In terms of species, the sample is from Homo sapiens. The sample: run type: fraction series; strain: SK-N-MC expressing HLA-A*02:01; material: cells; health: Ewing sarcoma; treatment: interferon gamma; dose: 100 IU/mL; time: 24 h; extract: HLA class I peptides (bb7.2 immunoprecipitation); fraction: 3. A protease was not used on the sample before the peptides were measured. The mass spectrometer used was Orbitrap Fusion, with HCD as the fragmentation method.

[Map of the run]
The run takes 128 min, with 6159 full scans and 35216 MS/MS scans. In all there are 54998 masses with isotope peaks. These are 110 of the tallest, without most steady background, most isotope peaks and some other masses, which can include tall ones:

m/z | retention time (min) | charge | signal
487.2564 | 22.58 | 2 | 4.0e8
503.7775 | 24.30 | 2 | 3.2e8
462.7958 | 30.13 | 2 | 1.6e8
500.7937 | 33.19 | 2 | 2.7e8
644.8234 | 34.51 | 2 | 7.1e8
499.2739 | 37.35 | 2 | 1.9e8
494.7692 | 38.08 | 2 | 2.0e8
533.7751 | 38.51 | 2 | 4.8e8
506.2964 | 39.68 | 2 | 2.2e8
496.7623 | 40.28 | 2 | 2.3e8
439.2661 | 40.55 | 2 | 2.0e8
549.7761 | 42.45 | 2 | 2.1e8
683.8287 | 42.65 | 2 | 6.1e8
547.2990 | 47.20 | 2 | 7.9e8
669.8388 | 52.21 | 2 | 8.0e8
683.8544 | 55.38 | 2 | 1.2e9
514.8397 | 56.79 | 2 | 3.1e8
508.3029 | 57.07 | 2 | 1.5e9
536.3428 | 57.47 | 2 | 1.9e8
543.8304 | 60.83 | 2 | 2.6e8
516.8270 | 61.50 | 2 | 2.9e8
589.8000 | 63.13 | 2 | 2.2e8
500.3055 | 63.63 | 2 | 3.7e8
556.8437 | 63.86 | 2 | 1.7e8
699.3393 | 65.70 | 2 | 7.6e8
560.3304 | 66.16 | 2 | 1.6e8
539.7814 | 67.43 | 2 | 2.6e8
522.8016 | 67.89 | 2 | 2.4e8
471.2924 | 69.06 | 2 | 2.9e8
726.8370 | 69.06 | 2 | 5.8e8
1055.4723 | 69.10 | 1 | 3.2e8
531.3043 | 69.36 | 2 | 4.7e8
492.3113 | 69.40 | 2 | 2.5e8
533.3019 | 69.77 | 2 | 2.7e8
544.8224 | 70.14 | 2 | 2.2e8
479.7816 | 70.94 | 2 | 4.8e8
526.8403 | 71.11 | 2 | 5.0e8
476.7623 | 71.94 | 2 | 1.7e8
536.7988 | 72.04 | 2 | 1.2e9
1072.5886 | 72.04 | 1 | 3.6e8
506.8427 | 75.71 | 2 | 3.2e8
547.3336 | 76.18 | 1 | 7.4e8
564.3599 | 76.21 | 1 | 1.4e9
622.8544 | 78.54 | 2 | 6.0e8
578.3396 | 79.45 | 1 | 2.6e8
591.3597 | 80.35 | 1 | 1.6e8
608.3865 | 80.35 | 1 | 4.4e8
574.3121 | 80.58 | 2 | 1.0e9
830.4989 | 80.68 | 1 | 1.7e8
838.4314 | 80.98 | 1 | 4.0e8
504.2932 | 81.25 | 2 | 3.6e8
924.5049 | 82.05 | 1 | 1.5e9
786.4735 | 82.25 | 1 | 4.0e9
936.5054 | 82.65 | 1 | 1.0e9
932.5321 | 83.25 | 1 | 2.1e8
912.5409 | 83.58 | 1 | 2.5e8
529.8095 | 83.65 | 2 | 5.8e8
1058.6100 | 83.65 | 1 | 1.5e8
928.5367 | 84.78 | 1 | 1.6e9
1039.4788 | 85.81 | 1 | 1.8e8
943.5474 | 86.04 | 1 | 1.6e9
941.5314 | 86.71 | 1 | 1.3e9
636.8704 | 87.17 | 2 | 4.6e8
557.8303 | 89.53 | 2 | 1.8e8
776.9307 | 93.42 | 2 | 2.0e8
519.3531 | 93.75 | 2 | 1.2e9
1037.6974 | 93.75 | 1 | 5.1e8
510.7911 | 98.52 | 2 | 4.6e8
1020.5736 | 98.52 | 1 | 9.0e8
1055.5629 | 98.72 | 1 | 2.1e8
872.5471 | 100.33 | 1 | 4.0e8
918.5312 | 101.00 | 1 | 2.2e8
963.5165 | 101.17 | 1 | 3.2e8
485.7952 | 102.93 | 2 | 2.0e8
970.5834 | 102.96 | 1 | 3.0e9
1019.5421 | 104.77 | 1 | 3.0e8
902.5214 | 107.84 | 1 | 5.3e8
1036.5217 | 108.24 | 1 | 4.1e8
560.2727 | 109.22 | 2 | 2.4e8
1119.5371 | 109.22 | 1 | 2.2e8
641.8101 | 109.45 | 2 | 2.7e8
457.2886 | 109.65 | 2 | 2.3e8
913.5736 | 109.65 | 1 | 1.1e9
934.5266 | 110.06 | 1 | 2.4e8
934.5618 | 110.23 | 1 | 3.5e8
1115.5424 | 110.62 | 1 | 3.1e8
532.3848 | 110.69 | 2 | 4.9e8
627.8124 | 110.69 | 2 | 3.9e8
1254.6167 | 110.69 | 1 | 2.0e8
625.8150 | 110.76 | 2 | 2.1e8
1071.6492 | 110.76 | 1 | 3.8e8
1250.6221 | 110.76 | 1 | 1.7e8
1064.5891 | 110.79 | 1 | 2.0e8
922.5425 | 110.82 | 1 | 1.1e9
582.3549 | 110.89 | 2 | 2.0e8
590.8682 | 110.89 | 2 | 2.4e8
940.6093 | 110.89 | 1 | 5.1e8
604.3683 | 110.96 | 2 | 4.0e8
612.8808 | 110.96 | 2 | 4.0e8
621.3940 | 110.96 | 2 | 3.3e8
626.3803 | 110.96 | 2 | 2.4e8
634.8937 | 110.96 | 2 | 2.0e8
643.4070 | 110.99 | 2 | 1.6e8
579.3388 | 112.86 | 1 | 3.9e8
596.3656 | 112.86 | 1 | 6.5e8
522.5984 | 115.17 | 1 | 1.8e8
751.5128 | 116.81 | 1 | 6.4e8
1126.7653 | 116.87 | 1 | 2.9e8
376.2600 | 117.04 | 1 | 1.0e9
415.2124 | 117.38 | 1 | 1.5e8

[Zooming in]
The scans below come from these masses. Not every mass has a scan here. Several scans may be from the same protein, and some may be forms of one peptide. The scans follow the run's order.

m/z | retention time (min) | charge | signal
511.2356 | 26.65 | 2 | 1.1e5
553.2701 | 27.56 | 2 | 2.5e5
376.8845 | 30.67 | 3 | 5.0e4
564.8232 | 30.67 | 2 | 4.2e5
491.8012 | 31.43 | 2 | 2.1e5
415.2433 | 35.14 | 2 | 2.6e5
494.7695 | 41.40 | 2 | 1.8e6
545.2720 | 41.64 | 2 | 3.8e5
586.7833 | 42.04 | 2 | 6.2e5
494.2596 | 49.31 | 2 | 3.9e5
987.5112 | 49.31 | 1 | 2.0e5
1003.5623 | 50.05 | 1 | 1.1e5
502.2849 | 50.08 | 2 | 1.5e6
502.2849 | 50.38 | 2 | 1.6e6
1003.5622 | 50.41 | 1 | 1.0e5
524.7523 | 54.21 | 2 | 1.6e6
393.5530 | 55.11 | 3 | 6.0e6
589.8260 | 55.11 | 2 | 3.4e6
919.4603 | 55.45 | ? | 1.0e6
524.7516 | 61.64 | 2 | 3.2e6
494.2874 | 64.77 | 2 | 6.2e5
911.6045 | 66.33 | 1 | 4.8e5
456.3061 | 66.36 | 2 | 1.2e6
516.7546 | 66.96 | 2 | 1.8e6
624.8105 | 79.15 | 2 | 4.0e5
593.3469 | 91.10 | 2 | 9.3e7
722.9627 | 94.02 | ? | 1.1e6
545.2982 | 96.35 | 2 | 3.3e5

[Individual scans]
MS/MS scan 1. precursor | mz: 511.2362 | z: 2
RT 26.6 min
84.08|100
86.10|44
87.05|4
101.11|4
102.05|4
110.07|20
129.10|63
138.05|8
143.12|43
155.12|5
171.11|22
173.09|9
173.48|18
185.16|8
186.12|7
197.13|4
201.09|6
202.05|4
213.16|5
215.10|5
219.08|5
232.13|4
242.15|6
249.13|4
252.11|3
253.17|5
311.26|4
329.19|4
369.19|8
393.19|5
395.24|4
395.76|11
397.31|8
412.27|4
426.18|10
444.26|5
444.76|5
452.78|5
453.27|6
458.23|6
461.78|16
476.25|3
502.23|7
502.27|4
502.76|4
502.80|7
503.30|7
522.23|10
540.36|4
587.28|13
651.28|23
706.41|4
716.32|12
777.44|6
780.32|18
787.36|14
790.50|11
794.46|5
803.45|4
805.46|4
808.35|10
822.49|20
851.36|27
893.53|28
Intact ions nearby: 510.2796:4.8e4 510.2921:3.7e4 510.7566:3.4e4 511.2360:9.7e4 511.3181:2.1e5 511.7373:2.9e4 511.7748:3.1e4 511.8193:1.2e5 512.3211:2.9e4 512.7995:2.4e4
Fragment ions: immonium L/I (86.10), immonium E (102.05), a2 (143.12), b2 (171.11), b3 (242.15), y3-CH4SO (329.19), y3 (393.19), y7²⁺ (426.18), y4-CH4SO (458.23), precursor-H2O²⁺ (502.23), y4 (522.23), y5-CH4SO (587.28), y5 (651.28), y6-CH4SO (716.32), y6 (780.32), y7-CH4SO (787.36), y7 (851.36)
Top candidate: GLAEEEM(ox)RA, probability 0.99
Likely interfering peptide: KAALRIHNV (2+), giving y2 (232.13), y3 (369.19), b5 (540.36), b7 (790.50), y7 (822.49), y8 (893.53)

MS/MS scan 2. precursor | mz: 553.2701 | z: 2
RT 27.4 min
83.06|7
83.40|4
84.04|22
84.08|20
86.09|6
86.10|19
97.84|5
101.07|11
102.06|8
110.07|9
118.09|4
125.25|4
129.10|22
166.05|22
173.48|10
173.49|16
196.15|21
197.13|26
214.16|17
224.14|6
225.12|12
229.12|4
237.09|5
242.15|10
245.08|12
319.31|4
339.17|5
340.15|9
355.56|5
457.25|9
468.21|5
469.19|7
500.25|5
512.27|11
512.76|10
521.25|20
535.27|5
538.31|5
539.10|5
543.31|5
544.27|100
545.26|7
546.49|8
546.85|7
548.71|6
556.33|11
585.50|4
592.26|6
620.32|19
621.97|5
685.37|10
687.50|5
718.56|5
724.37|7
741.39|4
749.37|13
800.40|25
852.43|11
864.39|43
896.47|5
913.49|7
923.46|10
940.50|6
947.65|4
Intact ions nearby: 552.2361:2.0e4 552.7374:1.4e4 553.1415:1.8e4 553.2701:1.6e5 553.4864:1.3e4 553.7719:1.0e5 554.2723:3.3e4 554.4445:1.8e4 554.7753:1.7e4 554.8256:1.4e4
Fragment ions: immonium E-H2O (84.04), immonium L/I (86.10), a1 (101.07), immonium E (102.06), y1 (166.05), a2 (214.16), b2-H2O (224.14), b2-NH3 (225.12), int. LD (229.12), y2 (237.09), b2 (242.15), int. DE (245.08), b3-H2O (339.17), b3-NH3 (340.15), y4-CH4SO (457.25), b4-H2O (468.21), b4-NH3 (469.19), int. DEVR (500.25), y4 (521.25), precursor-H2O²⁺ (544.27), y5-CH4SO (556.33), y5 (620.32), y6-CH4SO (685.37), b6-NH3 (724.37), b6 (741.39), y6 (749.37), y7-CH4SO (800.40), b7-NH3 (852.43), y7 (864.39), y8-CH4SO (913.49), b8-NH3 (923.46), b8 (940.50)
Top candidate: QLDEVRQAM(ox), probability 0.99

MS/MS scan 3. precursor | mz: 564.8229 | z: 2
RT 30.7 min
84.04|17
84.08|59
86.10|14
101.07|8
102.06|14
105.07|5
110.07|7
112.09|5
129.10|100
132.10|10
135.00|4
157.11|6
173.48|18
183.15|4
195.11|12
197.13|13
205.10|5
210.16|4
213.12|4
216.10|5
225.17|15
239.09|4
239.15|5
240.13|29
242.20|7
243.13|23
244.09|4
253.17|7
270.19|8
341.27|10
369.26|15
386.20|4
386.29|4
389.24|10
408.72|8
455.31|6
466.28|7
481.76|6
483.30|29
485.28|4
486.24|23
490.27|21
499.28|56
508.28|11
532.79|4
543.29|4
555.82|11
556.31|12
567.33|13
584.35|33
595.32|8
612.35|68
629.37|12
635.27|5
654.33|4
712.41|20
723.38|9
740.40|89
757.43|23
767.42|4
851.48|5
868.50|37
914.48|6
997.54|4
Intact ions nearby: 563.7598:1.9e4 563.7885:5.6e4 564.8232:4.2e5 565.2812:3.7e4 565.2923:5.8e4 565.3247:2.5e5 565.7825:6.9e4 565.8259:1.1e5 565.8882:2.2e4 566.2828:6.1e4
Fragment ions: immonium E-H2O (84.04), immonium K-NH3 (84.08), immonium L/I (86.10), immonium Q (101.07), immonium E (102.06), immonium R-NH3 (112.09), y1 (132.10), int. NE-CO (216.10), a2 (242.20), y2-H2O (243.13), int. NE (244.09), b2-NH3 (253.17), b2 (270.19), a3 (341.27), b3 (369.26), int. EQK (386.20), y3 (389.24), a4 (455.31), b4-NH3 (466.28), b4 (483.30), b8-H2O²⁺ (490.27), b8²⁺ (499.28), precursor-H2O²⁺ (555.82), precursor-NH3²⁺ (556.31), a5 (584.35), b5-NH3 (595.32), b5 (612.35), a6 (712.41), b6-NH3 (723.38), b6 (740.40), b7-NH3 (851.48), b7 (868.50), b8 (997.54)
Top candidate: RLVNEQKEL, probability 0.99

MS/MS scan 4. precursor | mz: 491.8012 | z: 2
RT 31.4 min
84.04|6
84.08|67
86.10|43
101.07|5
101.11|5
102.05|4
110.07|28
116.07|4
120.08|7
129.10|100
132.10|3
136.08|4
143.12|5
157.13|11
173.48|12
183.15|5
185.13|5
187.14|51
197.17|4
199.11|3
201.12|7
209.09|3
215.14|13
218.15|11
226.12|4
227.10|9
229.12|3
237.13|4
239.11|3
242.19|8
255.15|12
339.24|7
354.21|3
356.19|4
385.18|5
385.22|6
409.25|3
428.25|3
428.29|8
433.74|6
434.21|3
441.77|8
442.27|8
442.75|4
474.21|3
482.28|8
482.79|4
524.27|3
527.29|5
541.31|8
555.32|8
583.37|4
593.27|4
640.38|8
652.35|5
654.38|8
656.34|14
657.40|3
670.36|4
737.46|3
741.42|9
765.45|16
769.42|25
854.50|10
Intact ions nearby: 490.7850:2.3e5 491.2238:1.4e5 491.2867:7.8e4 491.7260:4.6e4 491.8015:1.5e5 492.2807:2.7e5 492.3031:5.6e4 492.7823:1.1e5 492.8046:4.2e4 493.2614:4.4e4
Fragment ions: immonium E-H2O (84.04), immonium K-NH3 (84.08), immonium L/I (86.10), a1 (101.11), immonium E (102.05), y2-NH3 (201.12), y2 (218.15), b2 (242.19), int. PLK (339.24), b4-NH3 (409.25), y4 (428.29), b5 (555.32), y6 (654.38), a7 (737.46), y7 (741.42), b7 (765.45), y8 (854.50)
Top candidate: KLSPEPLKA, probability 0.99
Likely interfering peptide: TLIDKGTHV (2+), giving b2 (215.14), y2 (255.15), y3 (356.19), y5 (541.31), y6 (656.34), y7 (769.42)

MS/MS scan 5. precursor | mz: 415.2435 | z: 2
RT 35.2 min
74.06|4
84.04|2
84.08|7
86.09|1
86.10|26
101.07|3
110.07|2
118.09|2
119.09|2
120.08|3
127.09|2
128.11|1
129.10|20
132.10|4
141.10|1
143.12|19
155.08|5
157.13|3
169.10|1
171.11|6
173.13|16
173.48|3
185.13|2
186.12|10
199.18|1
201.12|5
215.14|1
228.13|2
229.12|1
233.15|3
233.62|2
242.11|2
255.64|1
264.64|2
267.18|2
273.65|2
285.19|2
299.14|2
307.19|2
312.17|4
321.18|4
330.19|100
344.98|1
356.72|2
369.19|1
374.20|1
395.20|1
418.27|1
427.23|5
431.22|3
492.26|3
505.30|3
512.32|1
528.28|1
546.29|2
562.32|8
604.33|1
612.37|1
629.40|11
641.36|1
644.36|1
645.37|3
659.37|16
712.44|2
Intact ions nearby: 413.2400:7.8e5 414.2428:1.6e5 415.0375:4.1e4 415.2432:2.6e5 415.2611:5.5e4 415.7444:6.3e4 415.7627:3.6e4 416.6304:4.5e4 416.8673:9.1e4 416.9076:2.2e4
Fragment ions: immonium T (74.06), immonium K-NH3 (84.08), immonium L/I (86.10), int. PG-CO (127.09), y1 (132.10), a2 (143.12), int. PG (155.08), b2 (171.11), int. GK (186.12), y4-NH3²⁺ (201.12), y2-H2O (215.14), y2 (233.15), int. PGS (242.11), int. PGSG (299.14), y7-H2O²⁺ (321.18), y7²⁺ (330.19), int. SGKT (374.20), y4 (418.27), int. PGSGK (427.23), y5 (505.30), int. PGSGKT (528.28), y6 (562.32), y7-H2O (641.36), y7 (659.37)
Top candidate: GLPGSGKTI, probability 0.99

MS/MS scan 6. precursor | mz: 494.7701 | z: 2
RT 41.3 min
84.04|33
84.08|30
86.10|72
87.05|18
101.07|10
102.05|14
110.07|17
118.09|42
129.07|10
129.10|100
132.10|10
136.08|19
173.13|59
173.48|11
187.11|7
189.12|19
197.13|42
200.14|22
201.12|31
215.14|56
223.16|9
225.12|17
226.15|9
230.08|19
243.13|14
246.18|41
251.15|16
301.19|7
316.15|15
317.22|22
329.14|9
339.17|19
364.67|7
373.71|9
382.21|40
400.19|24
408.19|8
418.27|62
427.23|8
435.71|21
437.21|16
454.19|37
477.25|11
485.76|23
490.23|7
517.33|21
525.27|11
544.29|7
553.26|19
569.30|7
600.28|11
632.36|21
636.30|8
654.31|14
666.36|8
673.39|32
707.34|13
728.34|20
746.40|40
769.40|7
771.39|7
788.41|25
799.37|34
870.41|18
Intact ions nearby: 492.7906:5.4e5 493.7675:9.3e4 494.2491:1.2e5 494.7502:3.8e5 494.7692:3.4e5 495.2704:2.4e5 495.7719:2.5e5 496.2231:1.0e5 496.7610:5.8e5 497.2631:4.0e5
Fragment ions: immonium E-H2O (84.04), immonium K-NH3 (84.08), immonium L/I (86.10), immonium N (87.05), a1 (102.05), y1 (118.09), int. AK (200.14), y4-NH3²⁺ (201.12), a2 (215.14), b2-H2O (225.12), int. ND (230.08), b2 (243.13), y2 (246.18), int. TAK (301.19), int. DVT (316.15), y3 (317.22), int. NDV (329.14), b3-H2O (339.17), y7²⁺ (373.71), y4 (418.27), b8-H2O²⁺ (427.23), b4-H2O (454.19), precursor-H2O²⁺ (485.76), y5 (517.33), b5-H2O (553.26), y6 (632.36), b6-H2O (654.31), y7 (746.40)
Top candidate: ELNDVTAKV, probability 0.99
Likely interfering peptide: HLGEYQAAV (2+), giving y2 (189.12), b2 (251.15), b4 (437.21), b5 (600.28), b6 (728.34), b7 (799.37), b8 (870.41)

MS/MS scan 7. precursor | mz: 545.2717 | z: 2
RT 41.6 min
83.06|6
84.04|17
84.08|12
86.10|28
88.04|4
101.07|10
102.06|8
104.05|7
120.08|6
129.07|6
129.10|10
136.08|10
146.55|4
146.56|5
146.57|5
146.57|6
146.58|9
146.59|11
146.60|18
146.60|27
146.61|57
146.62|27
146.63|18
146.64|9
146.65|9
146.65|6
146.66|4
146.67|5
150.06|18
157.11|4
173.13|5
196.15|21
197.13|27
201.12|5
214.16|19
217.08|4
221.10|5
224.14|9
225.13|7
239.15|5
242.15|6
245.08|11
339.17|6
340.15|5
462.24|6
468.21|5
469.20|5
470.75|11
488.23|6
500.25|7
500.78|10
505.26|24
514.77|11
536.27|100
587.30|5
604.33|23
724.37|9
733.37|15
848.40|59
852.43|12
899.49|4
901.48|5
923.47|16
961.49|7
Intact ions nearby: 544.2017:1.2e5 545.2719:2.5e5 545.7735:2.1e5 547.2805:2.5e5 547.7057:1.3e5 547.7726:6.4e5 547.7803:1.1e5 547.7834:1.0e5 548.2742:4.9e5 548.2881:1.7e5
Compared with scan 2, the neutral mass is about 16.00 Da lighter. The peaks in common include scan 2's b2. Moved by the same mass: scan 2's y1 to 150.06, y2 to 221.10, y4 to 505.26, y5 to 604.33, y6 to 733.37.
Fragment ions: immonium E-H2O (84.04), immonium L/I (86.10), immonium D (88.04), a1 (101.07), immonium E (102.06), immonium M (104.05), y1 (150.06), a2 (214.16), int. DE-CO (217.08), y2 (221.10), b2-H2O (224.14), b2-NH3 (225.13), b2 (242.15), int. DE (245.08), b3-H2O (339.17), b3-NH3 (340.15), b8-NH3²⁺ (462.24), b4-H2O (468.21), b4-NH3 (469.20), b8²⁺ (470.75), y4-NH3 (488.23), int. DEVR (500.25), y4 (505.26), precursor-H2O²⁺ (536.27), y5-NH3 (587.30), y5 (604.33), b6-NH3 (724.37), y6 (733.37), y7 (848.40), b7-NH3 (852.43), b8-NH3 (923.47), y8 (961.49)
Top candidate: QLDEVRQAM, probability 0.99

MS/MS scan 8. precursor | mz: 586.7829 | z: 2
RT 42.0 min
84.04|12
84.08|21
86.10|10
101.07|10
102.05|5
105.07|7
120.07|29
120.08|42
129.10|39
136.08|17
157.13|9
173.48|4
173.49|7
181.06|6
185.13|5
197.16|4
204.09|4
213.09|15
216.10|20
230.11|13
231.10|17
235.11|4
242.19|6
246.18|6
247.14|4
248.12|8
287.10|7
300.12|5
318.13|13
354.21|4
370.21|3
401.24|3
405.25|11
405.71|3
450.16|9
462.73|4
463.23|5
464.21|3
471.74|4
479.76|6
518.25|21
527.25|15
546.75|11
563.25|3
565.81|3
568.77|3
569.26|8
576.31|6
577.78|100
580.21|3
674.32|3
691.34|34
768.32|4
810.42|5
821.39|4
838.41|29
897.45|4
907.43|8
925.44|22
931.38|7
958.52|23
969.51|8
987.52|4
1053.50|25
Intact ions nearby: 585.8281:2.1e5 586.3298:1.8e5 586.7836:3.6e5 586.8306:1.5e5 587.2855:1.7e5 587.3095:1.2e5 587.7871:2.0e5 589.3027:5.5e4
Fragment ions: immonium Q-NH3 (84.04), immonium K-NH3 (84.08), immonium L/I (86.10), immonium Q (101.07), y1-H2O (102.05), y1 (120.07), immonium F (120.08), immonium Y (136.08), int. SQ (216.10), y2-H2O (230.11), y2-NH3 (231.10), int. FS (235.11), b2 (242.19), y2 (248.12), int. GND (287.10), y3-NH3 (318.13), b3 (405.25), int. YGND (450.16), b8²⁺ (463.23), y4-H2O (464.21), b9-H2O²⁺ (518.25), b9²⁺ (527.25), b5 (576.31), precursor-H2O²⁺ (577.78), b6-NH3 (674.32), b6 (691.34), y7 (768.32), a7 (810.42), b7-NH3 (821.39), b7 (838.41), a8 (897.45), b8-H2O (907.43), b8 (925.44), y8 (931.38), b9 (1053.50)
Top candidate: KLYGNDFSQT, probability 0.99

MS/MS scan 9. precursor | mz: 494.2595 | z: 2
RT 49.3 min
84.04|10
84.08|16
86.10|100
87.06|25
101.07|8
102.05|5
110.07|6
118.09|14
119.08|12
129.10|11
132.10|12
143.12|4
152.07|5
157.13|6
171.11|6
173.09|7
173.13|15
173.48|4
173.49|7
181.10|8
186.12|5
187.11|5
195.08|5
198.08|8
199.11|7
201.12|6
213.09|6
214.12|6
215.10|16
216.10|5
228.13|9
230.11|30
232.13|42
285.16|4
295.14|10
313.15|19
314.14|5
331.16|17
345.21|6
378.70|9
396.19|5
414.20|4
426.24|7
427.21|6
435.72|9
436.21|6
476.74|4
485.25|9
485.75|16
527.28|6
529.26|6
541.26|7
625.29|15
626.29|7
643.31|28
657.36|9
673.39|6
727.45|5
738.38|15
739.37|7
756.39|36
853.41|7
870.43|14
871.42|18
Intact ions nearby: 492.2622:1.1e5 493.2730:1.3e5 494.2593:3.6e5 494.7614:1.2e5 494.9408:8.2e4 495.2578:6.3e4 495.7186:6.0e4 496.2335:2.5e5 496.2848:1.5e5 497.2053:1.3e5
Fragment ions: immonium Q-NH3 (84.04), immonium L/I (86.10), immonium N (87.06), immonium Q (101.07), y1 (118.09), int. TP-CO (171.11), int. TP-H2O (181.10), int. TP (199.11), b2-NH3 (213.09), y2-H2O (214.12), y2-NH3 (215.10), int. TN (216.10), int. NI (228.13), b2 (230.11), y2 (232.13), b3-H2O (313.15), b3-NH3 (314.14), b3 (331.16), y3 (345.21), int. TPTN (414.20), int. PTNI (426.24), precursor-H2O²⁺ (485.25), precursor-NH3²⁺ (485.75), b5 (529.26), b6-H2O (625.29), b6 (643.31), y6 (657.36), b7-H2O (738.38), b7-NH3 (739.37), b7 (756.39), b8-NH3 (853.41), b8 (870.43)
Top candidate: TQTPTNINV, probability 0.99

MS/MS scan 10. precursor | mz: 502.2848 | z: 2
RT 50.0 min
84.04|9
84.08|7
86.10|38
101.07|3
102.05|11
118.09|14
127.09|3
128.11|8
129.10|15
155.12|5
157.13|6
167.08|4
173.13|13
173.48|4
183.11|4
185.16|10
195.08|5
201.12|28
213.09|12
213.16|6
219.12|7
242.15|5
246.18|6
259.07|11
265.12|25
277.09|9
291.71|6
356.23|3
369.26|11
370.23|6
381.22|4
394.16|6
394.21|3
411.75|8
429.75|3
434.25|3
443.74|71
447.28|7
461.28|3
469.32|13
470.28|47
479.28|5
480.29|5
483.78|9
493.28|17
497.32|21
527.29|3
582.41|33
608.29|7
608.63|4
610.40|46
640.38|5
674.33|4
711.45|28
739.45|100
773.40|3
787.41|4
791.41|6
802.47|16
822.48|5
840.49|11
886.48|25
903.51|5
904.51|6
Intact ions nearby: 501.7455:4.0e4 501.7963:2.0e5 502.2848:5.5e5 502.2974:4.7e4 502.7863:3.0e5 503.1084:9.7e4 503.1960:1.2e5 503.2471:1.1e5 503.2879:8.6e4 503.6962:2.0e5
Fragment ions: immonium E-H2O (84.04), immonium L/I (86.10), immonium E (102.05), y1 (118.09), a2 (185.16), y2-CH4SO (201.12), b2 (213.16), int. GAL (242.15), int. EM(ox)-H2O (259.07), y2 (265.12), int. EM(ox) (277.09), b3 (369.26), b7²⁺ (370.23), y3 (394.16), b8²⁺ (443.74), a5 (469.32), precursor-CH4SO²⁺ (470.28), b5-NH3 (480.29), precursor-H2O²⁺ (493.28), b5 (497.32), a6 (582.41), b6 (610.40), a7 (711.45), b7 (739.45), y7-H2O (773.40), y7 (791.41), b8-CH4SO (822.48), y8-CH4SO (840.49), b8 (886.48)
Top candidate: VLRGALEM(ox)V, probability 0.99

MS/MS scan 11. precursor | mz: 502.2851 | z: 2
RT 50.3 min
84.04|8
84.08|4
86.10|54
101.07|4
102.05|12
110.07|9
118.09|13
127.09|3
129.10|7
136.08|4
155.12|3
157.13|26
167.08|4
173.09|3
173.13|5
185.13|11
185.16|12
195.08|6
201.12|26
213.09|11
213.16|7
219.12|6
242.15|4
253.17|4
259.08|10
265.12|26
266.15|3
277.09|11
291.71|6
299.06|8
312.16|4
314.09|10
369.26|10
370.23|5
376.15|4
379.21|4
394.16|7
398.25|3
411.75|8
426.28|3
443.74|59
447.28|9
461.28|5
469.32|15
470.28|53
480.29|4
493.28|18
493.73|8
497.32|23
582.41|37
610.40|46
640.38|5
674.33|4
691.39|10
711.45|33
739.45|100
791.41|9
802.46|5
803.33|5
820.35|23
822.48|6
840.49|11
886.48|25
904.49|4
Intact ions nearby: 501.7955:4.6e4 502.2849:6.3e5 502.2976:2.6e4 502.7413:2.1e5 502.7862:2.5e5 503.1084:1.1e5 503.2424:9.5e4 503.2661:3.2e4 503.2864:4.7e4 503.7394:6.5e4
Same precursor as scan 10 and at about the same time. The peaks in common include scan 10's b7, b7²⁺, b8, b8²⁺, y1, y2, y3 and y7.
Fragment ions: immonium E-H2O (84.04), immonium L/I (86.10), immonium E (102.05), y1 (118.09), int. AL-CO (157.13), int. AL (185.13), a2 (185.16), y2-CH4SO (201.12), b2 (213.16), int. GAL (242.15), int. EM(ox)-H2O (259.08), y2 (265.12), int. EM(ox) (277.09), b3 (369.26), b7²⁺ (370.23), y3-H2O (376.15), y3 (394.16), int. LRGA (398.25), b4 (426.28), b8²⁺ (443.74), a5 (469.32), precursor-CH4SO²⁺ (470.28), b5-NH3 (480.29), precursor-H2O²⁺ (493.28), b5 (497.32), a6 (582.41), b6 (610.40), a7 (711.45), b7 (739.45), y7 (791.41), b8-CH4SO (822.48), y8-CH4SO (840.49), b8 (886.48), y8 (904.49)
Top candidate: VLRGALEM(ox)V, probability 0.99

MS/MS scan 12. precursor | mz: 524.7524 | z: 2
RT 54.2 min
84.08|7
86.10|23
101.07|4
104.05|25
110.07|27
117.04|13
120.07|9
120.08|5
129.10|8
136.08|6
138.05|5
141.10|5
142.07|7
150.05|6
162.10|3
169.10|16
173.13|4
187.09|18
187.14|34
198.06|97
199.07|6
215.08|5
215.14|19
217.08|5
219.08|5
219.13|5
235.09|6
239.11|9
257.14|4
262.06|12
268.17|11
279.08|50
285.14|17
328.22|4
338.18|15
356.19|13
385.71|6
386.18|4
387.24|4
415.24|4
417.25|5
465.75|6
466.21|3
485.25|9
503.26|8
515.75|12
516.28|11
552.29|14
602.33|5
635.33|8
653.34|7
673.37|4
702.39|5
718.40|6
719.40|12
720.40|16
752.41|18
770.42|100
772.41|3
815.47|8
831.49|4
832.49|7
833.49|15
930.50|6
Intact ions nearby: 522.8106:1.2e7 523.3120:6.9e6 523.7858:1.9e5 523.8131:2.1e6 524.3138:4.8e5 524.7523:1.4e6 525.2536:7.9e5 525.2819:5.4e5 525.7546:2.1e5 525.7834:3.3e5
Fragment ions: immonium M (104.05), immonium H (110.07), immonium F (120.08), b2-CH4SO (215.08), y2 (219.13), int. PAV (268.17), b2 (279.08), y3-H2O (338.18), y3 (356.19), y7²⁺ (385.71), int. FHT (386.18), int. PAVF (415.24), b8²⁺ (466.21), y4-H2O (485.25), y4 (503.26), precursor-H2O²⁺ (515.75), int. PAVFH (552.29), y5 (602.33), int. PAVFHT (653.34), y6 (673.37), y7-H2O (752.41), y7 (770.42)
Top candidate: MM(ox)PAVFHTV, probability 0.75; M(ox)MPAVFHTV, probability 0.20
Too few site-determining ions to place the modification firmly.

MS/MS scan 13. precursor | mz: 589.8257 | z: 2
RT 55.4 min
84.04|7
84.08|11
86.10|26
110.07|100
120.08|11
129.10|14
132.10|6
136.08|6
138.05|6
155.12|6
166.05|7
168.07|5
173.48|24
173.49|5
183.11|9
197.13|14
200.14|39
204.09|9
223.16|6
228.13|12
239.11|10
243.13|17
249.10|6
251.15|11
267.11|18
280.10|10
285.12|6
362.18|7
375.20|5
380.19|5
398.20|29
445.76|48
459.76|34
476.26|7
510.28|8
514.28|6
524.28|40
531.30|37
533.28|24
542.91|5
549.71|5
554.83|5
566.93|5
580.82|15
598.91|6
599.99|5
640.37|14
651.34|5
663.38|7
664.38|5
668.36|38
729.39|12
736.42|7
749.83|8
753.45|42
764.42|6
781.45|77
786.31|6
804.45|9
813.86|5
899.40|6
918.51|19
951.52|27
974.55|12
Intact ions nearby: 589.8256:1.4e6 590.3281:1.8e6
Fragment ions: immonium E-H2O (84.04), immonium L/I (86.10), immonium H (110.07), immonium F (120.08), y1 (132.10), a2 (200.14), int. HL-CO (223.16), b2 (228.13), int. HE-CO (239.11), y2-H2O (243.13), int. HE-H2O (249.10), int. HL (251.15), int. HE (267.11), b3 (375.20), y3-H2O (380.19), y3 (398.20), b7²⁺ (459.76), y7²⁺ (476.26), b4-NH3 (514.28), b8²⁺ (524.28), b4 (531.30), precursor-H2O²⁺ (580.82), a5 (640.37), b5-NH3 (651.34), b5 (668.36), a6 (753.45), b6-NH3 (764.42), b6 (781.45), y6 (804.45), b7 (918.51), y7 (951.52)
Top candidate: NLFRHLHEI, probability 0.99

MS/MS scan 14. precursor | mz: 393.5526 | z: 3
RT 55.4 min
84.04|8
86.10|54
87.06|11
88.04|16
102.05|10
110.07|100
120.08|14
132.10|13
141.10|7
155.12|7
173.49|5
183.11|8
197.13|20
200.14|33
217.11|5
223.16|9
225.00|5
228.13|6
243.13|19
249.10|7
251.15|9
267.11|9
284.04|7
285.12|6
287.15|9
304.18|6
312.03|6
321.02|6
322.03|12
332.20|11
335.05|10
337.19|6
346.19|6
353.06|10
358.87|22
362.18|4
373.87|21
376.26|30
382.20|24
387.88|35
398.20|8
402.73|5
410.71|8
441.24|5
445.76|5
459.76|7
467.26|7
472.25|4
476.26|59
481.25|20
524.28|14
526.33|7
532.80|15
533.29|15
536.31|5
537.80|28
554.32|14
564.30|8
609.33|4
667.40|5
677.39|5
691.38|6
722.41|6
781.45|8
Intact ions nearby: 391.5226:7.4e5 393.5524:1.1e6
Same neutral mass as scan 13, at another charge and at about the same time. The peaks in common include that scan's b2, b6, b7²⁺, b8²⁺, y1, y3 and y7²⁺.
Fragment ions: immonium E-H2O (84.04), immonium L/I (86.10), a1 (87.06), immonium E (102.05), immonium H (110.07), immonium F (120.08), y1 (132.10), a2 (200.14), int. HL-CO (223.16), b2 (228.13), y2-H2O (243.13), int. HE-H2O (249.10), int. HL (251.15), int. HE (267.11), int. FR (304.18), precursor-NH3³⁺ (387.88), y3 (398.20), y6²⁺ (402.73), int. FRH (441.24), b7²⁺ (459.76), y7-H2O²⁺ (467.26), y7²⁺ (476.26), b8²⁺ (524.28), y8²⁺ (532.80), int. LFRH (554.32), b6 (781.45)
Top candidate: NLFRHLHEI, probability 0.99

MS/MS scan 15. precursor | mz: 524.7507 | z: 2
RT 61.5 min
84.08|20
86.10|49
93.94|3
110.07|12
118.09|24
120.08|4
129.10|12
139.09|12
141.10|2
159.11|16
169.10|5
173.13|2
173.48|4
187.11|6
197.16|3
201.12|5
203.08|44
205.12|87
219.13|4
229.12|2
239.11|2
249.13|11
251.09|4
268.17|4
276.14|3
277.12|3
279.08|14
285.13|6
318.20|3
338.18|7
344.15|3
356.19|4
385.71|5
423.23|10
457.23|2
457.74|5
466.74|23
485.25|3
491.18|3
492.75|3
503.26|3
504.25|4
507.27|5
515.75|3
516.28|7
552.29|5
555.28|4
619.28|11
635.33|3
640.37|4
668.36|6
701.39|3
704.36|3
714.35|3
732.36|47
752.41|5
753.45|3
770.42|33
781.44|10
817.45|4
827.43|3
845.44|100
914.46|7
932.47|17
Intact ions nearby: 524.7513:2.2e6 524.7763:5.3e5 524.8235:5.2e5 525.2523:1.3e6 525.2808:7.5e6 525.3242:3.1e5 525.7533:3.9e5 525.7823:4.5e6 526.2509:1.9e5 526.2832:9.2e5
Fragment ions: immonium H (110.07), y1 (118.09), immonium F (120.08), y2-H2O (201.12), y2 (219.13), a2 (251.09), b2 (279.08), y3-H2O (338.18), y3 (356.19), y7²⁺ (385.71), y4-H2O (485.25), precursor-CH4SO²⁺ (492.75), y4 (503.26), precursor-H2O²⁺ (515.75), y7-H2O (752.41), y7 (770.42)
Top candidate: M(ox)MPAVFHTV, probability 0.55; MM(ox)PAVFHTV, probability 0.45
Too few site-determining ions to place the modification firmly.
Likely interfering peptide: KM(ox)VEDLISV (2+), giving y2 (205.12), b2 (276.14), y3 (318.20), b4 (504.25), b5 (619.28), b6 (732.36), b7 (845.44), b8 (932.47)

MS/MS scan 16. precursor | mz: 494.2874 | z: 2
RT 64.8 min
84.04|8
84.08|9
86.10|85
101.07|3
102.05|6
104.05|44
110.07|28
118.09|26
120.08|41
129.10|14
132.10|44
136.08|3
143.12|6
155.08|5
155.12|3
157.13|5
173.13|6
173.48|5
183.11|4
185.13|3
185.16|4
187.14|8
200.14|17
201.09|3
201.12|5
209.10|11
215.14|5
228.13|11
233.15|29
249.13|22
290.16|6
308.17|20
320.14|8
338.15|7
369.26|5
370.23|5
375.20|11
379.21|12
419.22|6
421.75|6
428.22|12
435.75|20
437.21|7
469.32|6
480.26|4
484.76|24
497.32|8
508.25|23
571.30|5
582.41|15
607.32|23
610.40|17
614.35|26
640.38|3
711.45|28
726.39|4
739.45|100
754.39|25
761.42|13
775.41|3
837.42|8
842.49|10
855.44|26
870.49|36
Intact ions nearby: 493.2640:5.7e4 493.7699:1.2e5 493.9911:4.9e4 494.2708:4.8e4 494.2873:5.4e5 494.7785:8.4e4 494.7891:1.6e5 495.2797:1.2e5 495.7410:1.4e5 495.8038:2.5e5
Relative to scan 10, the neutral mass is about 15.99 Da lighter. Shared peaks include scan 10's b3, b5, b6, b7, b7²⁺ and y1. Moved by the same mass, divided by the ion's charge: that scan's b8 to 870.49, b8²⁺ to 435.75, y2 to 249.13, y7 to 775.41.
Fragment ions: immonium E-H2O (84.04), immonium L/I (86.10), immonium E (102.05), immonium M (104.05), y1 (118.09), a2 (185.16), y2 (249.13), b3 (369.26), b7²⁺ (370.23), y7-H2O²⁺ (379.21), b8²⁺ (435.75), a5 (469.32), b5 (497.32), a6 (582.41), b6 (610.40), a7 (711.45), b7 (739.45), y7 (775.41), a8 (842.49), b8 (870.49)
Top candidate: VLRGALEMV, probability 0.99

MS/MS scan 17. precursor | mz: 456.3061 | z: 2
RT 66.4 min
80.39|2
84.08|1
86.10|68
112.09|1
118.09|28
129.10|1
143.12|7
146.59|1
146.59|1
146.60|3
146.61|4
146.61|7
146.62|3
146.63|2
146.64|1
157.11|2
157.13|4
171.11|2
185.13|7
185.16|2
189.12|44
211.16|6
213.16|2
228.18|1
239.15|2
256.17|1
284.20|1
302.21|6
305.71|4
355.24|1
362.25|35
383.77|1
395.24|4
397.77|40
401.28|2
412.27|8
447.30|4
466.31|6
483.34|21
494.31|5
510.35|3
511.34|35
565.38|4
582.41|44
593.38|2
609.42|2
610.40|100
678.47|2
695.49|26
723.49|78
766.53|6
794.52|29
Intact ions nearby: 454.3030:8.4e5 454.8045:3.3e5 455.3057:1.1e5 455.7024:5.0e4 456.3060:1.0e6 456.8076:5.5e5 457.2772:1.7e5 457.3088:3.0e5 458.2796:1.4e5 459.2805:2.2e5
Fragment ions: immonium L/I (86.10), immonium R-NH3 (112.09), y1 (118.09), int. IA-CO (157.13), y2-H2O (171.11), int. IA (185.13), int. VI-CO (185.16), y2 (189.12), int. VI (213.16), a2 (228.18), b2-NH3 (239.15), int. VVG (256.17), y3-H2O (284.20), y3 (302.21), b6²⁺ (305.71), b3 (355.24), b7²⁺ (362.25), b4-NH3 (395.24), b8²⁺ (397.77), y4 (401.28), b4 (412.27), precursor-H2O²⁺ (447.30), a5 (483.34), b5-NH3 (494.31), b5 (511.34), a6 (582.41), b6-NH3 (593.38), b6 (610.40), a7 (695.49), b7 (723.49), a8 (766.53), b8 (794.52)
Top candidate: RVVGVVIAV, probability 0.99

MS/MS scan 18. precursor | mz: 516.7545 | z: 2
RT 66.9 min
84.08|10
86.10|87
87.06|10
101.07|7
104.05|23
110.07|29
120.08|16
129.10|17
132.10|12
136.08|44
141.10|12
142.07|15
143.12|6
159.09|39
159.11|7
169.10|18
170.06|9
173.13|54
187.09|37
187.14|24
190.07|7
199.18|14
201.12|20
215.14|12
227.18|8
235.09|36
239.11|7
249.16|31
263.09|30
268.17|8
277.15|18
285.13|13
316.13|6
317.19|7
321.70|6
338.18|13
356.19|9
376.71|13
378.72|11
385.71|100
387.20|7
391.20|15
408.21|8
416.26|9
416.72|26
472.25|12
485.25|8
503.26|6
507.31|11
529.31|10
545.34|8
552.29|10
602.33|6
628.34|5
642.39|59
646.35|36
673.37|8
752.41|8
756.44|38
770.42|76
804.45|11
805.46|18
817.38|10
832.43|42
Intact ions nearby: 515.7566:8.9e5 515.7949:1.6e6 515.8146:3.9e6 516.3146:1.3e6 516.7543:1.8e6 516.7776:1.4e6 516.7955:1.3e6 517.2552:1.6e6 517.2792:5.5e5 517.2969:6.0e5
Fragment ions: immonium M (104.05), immonium H (110.07), immonium F (120.08), y2-H2O (201.12), a2 (235.09), b2 (263.09), int. PAV (268.17), y3-H2O (338.18), y3 (356.19), y7-H2O²⁺ (376.71), y7²⁺ (385.71), y4-H2O (485.25), y4 (503.26), int. PAVFH (552.29), y5 (602.33), y6 (673.37), y7-H2O (752.41), y7 (770.42)
Top candidate: MMPAVFHTV, probability 0.99
Likely interfering peptide: YLNPGSIRL (2+), giving y1 (132.10), b2 (277.15), b3 (391.20), y5 (545.34), y6 (642.39), y7 (756.44)

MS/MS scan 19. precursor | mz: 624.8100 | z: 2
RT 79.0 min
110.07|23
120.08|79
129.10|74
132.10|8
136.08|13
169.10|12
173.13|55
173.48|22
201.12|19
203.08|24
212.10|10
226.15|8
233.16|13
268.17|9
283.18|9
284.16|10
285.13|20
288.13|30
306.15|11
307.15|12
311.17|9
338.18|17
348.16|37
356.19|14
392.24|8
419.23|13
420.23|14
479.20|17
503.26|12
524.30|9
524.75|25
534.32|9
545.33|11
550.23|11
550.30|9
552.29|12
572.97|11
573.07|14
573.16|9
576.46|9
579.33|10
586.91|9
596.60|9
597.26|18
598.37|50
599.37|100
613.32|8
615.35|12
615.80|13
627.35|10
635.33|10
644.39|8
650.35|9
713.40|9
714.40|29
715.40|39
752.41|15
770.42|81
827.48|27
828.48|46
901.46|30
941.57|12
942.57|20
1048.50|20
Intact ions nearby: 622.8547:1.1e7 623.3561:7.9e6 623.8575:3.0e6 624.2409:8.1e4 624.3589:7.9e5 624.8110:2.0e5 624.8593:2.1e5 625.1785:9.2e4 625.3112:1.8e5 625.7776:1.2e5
Relative to scan 18, this peptide measures about 216.11 Da heavier. Recurring here: scan 18's y3, y4 and y7. Moved by the same mass: that scan's b2 to 479.20 (b4 here).
Fragment ions: immonium H (110.07), immonium F (120.08), a2 (173.13), b2 (201.12), int. PAV (268.17), b3-CH4SO (284.16), y3-H2O (338.18), b3 (348.16), y3 (356.19), b4 (479.20), y4 (503.26), y9²⁺ (524.75), int. PAVFH (552.29), precursor-H2O²⁺ (615.80), y7-H2O (752.41), y7 (770.42), y8 (901.46), y9 (1048.50)
Top candidate: SLM(ox)MPAVFHTV, probability 0.99

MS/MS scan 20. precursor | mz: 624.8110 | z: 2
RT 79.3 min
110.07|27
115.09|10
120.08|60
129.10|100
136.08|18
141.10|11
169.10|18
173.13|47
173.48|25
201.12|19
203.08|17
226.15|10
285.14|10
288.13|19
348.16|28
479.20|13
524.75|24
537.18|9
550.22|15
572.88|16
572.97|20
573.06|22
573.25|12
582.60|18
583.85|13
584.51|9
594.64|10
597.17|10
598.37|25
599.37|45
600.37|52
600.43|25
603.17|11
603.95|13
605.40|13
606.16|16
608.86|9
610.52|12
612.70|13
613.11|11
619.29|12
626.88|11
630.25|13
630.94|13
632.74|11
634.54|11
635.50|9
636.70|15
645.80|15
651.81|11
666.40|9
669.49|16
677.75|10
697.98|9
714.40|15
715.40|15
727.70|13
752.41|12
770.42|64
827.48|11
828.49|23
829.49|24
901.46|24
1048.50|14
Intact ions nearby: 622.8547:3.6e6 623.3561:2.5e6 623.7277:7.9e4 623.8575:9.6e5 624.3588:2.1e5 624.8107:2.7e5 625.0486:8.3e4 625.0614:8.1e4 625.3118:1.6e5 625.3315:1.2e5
The same precursor as scan 19 and at about the same time. Recurring here: that scan's b2, b3, b4, y7, y8, y9 and y9²⁺.
Fragment ions: immonium H (110.07), immonium F (120.08), a2 (173.13), b2 (201.12), b3 (348.16), b4 (479.20), y9²⁺ (524.75), y7-H2O (752.41), y7 (770.42), y8 (901.46), y9 (1048.50)
Top candidate: SLM(ox)MPAVFHTV, probability 0.90

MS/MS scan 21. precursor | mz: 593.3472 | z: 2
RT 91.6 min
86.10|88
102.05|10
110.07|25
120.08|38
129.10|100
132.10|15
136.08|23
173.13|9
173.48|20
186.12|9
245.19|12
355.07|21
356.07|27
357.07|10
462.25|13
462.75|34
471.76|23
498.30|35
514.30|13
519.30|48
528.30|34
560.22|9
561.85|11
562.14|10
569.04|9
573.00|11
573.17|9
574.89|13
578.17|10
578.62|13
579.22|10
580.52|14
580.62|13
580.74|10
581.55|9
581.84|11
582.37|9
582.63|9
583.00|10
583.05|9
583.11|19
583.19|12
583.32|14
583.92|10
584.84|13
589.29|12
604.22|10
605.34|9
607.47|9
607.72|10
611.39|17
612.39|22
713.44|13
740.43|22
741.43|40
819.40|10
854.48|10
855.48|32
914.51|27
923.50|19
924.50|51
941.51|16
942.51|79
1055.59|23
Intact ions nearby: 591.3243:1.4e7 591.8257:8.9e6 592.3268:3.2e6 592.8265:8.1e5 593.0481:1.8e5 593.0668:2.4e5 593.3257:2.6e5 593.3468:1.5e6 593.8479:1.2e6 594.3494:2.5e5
Fragment ions: no ion series assigned
Top candidate: unidentified
Some peaks fit a peptide that may have been co-isolated: RLLDLENSLL (2+), giving y1 (132.10), y2 (245.19), b4 (498.30), b5 (611.39), b6 (740.43), b7 (854.48), b8 (941.51)

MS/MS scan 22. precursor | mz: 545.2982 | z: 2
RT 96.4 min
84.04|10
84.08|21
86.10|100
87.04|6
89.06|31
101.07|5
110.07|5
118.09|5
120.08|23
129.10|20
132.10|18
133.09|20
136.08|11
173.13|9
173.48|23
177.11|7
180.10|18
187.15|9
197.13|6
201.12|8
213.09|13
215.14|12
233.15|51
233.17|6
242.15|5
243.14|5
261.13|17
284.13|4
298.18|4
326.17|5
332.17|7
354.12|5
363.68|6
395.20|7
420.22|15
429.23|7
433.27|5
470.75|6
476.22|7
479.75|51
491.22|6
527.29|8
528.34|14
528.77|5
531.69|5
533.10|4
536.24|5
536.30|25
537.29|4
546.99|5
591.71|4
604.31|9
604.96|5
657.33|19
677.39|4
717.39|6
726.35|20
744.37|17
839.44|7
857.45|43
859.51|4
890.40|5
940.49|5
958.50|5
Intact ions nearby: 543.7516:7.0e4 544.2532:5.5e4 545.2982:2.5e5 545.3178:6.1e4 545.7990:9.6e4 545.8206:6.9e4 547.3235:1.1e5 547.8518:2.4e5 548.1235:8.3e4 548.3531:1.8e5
Fragment ions: immonium L/I (86.10), y1 (132.10), int. IS-CO (173.13), b2-CH4SO (197.13), int. IS (201.12), int. PD (213.09), y2-H2O (215.14), y2 (233.15), b2 (261.13), int. APD (284.13), int. PDI (326.17), b3 (332.17), y4 (433.27), y5-H2O (528.34), precursor-H2O²⁺ (536.30), b6 (657.33), b7-H2O (726.35), b7 (744.37), b8-H2O (839.44), b8 (857.45), b9-H2O (940.49), b9 (958.50)
Top candidate: LM(ox)APDISLTL, probability 0.98

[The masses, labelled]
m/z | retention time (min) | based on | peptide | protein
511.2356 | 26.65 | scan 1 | GLAEEEM(ox)RA | GTPBP2
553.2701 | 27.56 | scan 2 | QLDEVRQAM(ox) | MAEA
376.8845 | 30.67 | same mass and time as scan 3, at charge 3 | RLVNEQKEL | RB1CC1
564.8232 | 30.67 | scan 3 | RLVNEQKEL | RB1CC1
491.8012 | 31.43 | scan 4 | KLSPEPLKA | CARMIL1
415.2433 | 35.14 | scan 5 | GLPGSGKTI | SLFN5 (or a close relative)
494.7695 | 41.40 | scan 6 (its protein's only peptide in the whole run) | ELNDVTAKV | RNF141 (rests on one peptide)
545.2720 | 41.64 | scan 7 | QLDEVRQAM | MAEA
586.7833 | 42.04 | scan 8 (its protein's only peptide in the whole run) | KLYGNDFSQT | POU2F1 (or a close relative) (rests on one peptide)
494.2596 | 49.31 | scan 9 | TQTPTNINV | SLFN5
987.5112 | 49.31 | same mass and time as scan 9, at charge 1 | TQTPTNINV | SLFN5
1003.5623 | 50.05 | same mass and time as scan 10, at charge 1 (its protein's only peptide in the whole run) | VLRGALEM(ox)V | TRAPPC3 (rests on one peptide)
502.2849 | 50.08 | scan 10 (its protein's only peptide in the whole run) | VLRGALEM(ox)V | TRAPPC3 (rests on one peptide)
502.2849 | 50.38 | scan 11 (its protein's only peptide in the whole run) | VLRGALEM(ox)V | TRAPPC3 (rests on one peptide)
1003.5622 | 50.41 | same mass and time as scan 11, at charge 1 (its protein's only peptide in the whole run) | VLRGALEM(ox)V | TRAPPC3 (rests on one peptide)
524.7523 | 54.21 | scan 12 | MM(ox)PAVFHTV (site uncertain) | RB1CC1
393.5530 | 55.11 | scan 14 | NLFRHLHEI | GTPBP2
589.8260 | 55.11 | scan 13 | NLFRHLHEI | GTPBP2
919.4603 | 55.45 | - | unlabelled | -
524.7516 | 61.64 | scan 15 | M(ox)MPAVFHTV (site uncertain) | RB1CC1
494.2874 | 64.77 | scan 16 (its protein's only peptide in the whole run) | VLRGALEMV | TRAPPC3 (rests on one peptide)
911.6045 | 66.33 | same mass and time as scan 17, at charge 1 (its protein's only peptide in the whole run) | RVVGVVIAV | TSPAN13 (rests on one peptide)
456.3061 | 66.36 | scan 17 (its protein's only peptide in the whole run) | RVVGVVIAV | TSPAN13 (rests on one peptide)
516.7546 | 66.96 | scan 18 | MMPAVFHTV | RB1CC1
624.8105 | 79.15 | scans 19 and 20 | SLM(ox)MPAVFHTV | RB1CC1
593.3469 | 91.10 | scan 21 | unlabelled | -
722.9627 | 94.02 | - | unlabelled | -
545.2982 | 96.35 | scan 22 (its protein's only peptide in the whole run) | LM(ox)APDISLTL | BNIP2 (rests on one peptide)

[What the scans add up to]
- Scans 1, 13 and 14: 2 peptides of GTP-binding protein 2 (GTPBP2, Q9BX10). These scans cover residues 114-122 and 207-215 of its 602 residues.
- Scans 3, 12, 15, 18, 19 and 20: 3 peptides of RB1-inducible coiled-coil protein 1 (RB1CC1, Q8TDY2). These scans cover residues 105-115 and 381-389 of its 1594 residues.
- Scans 5 and 9: 2 peptides of Schlafen family member 5 (SLFN5, Q08AF3). These scans cover residues 141-149 and 578-586 of its 891 residues. 1 of the peptides could also come from a close relative.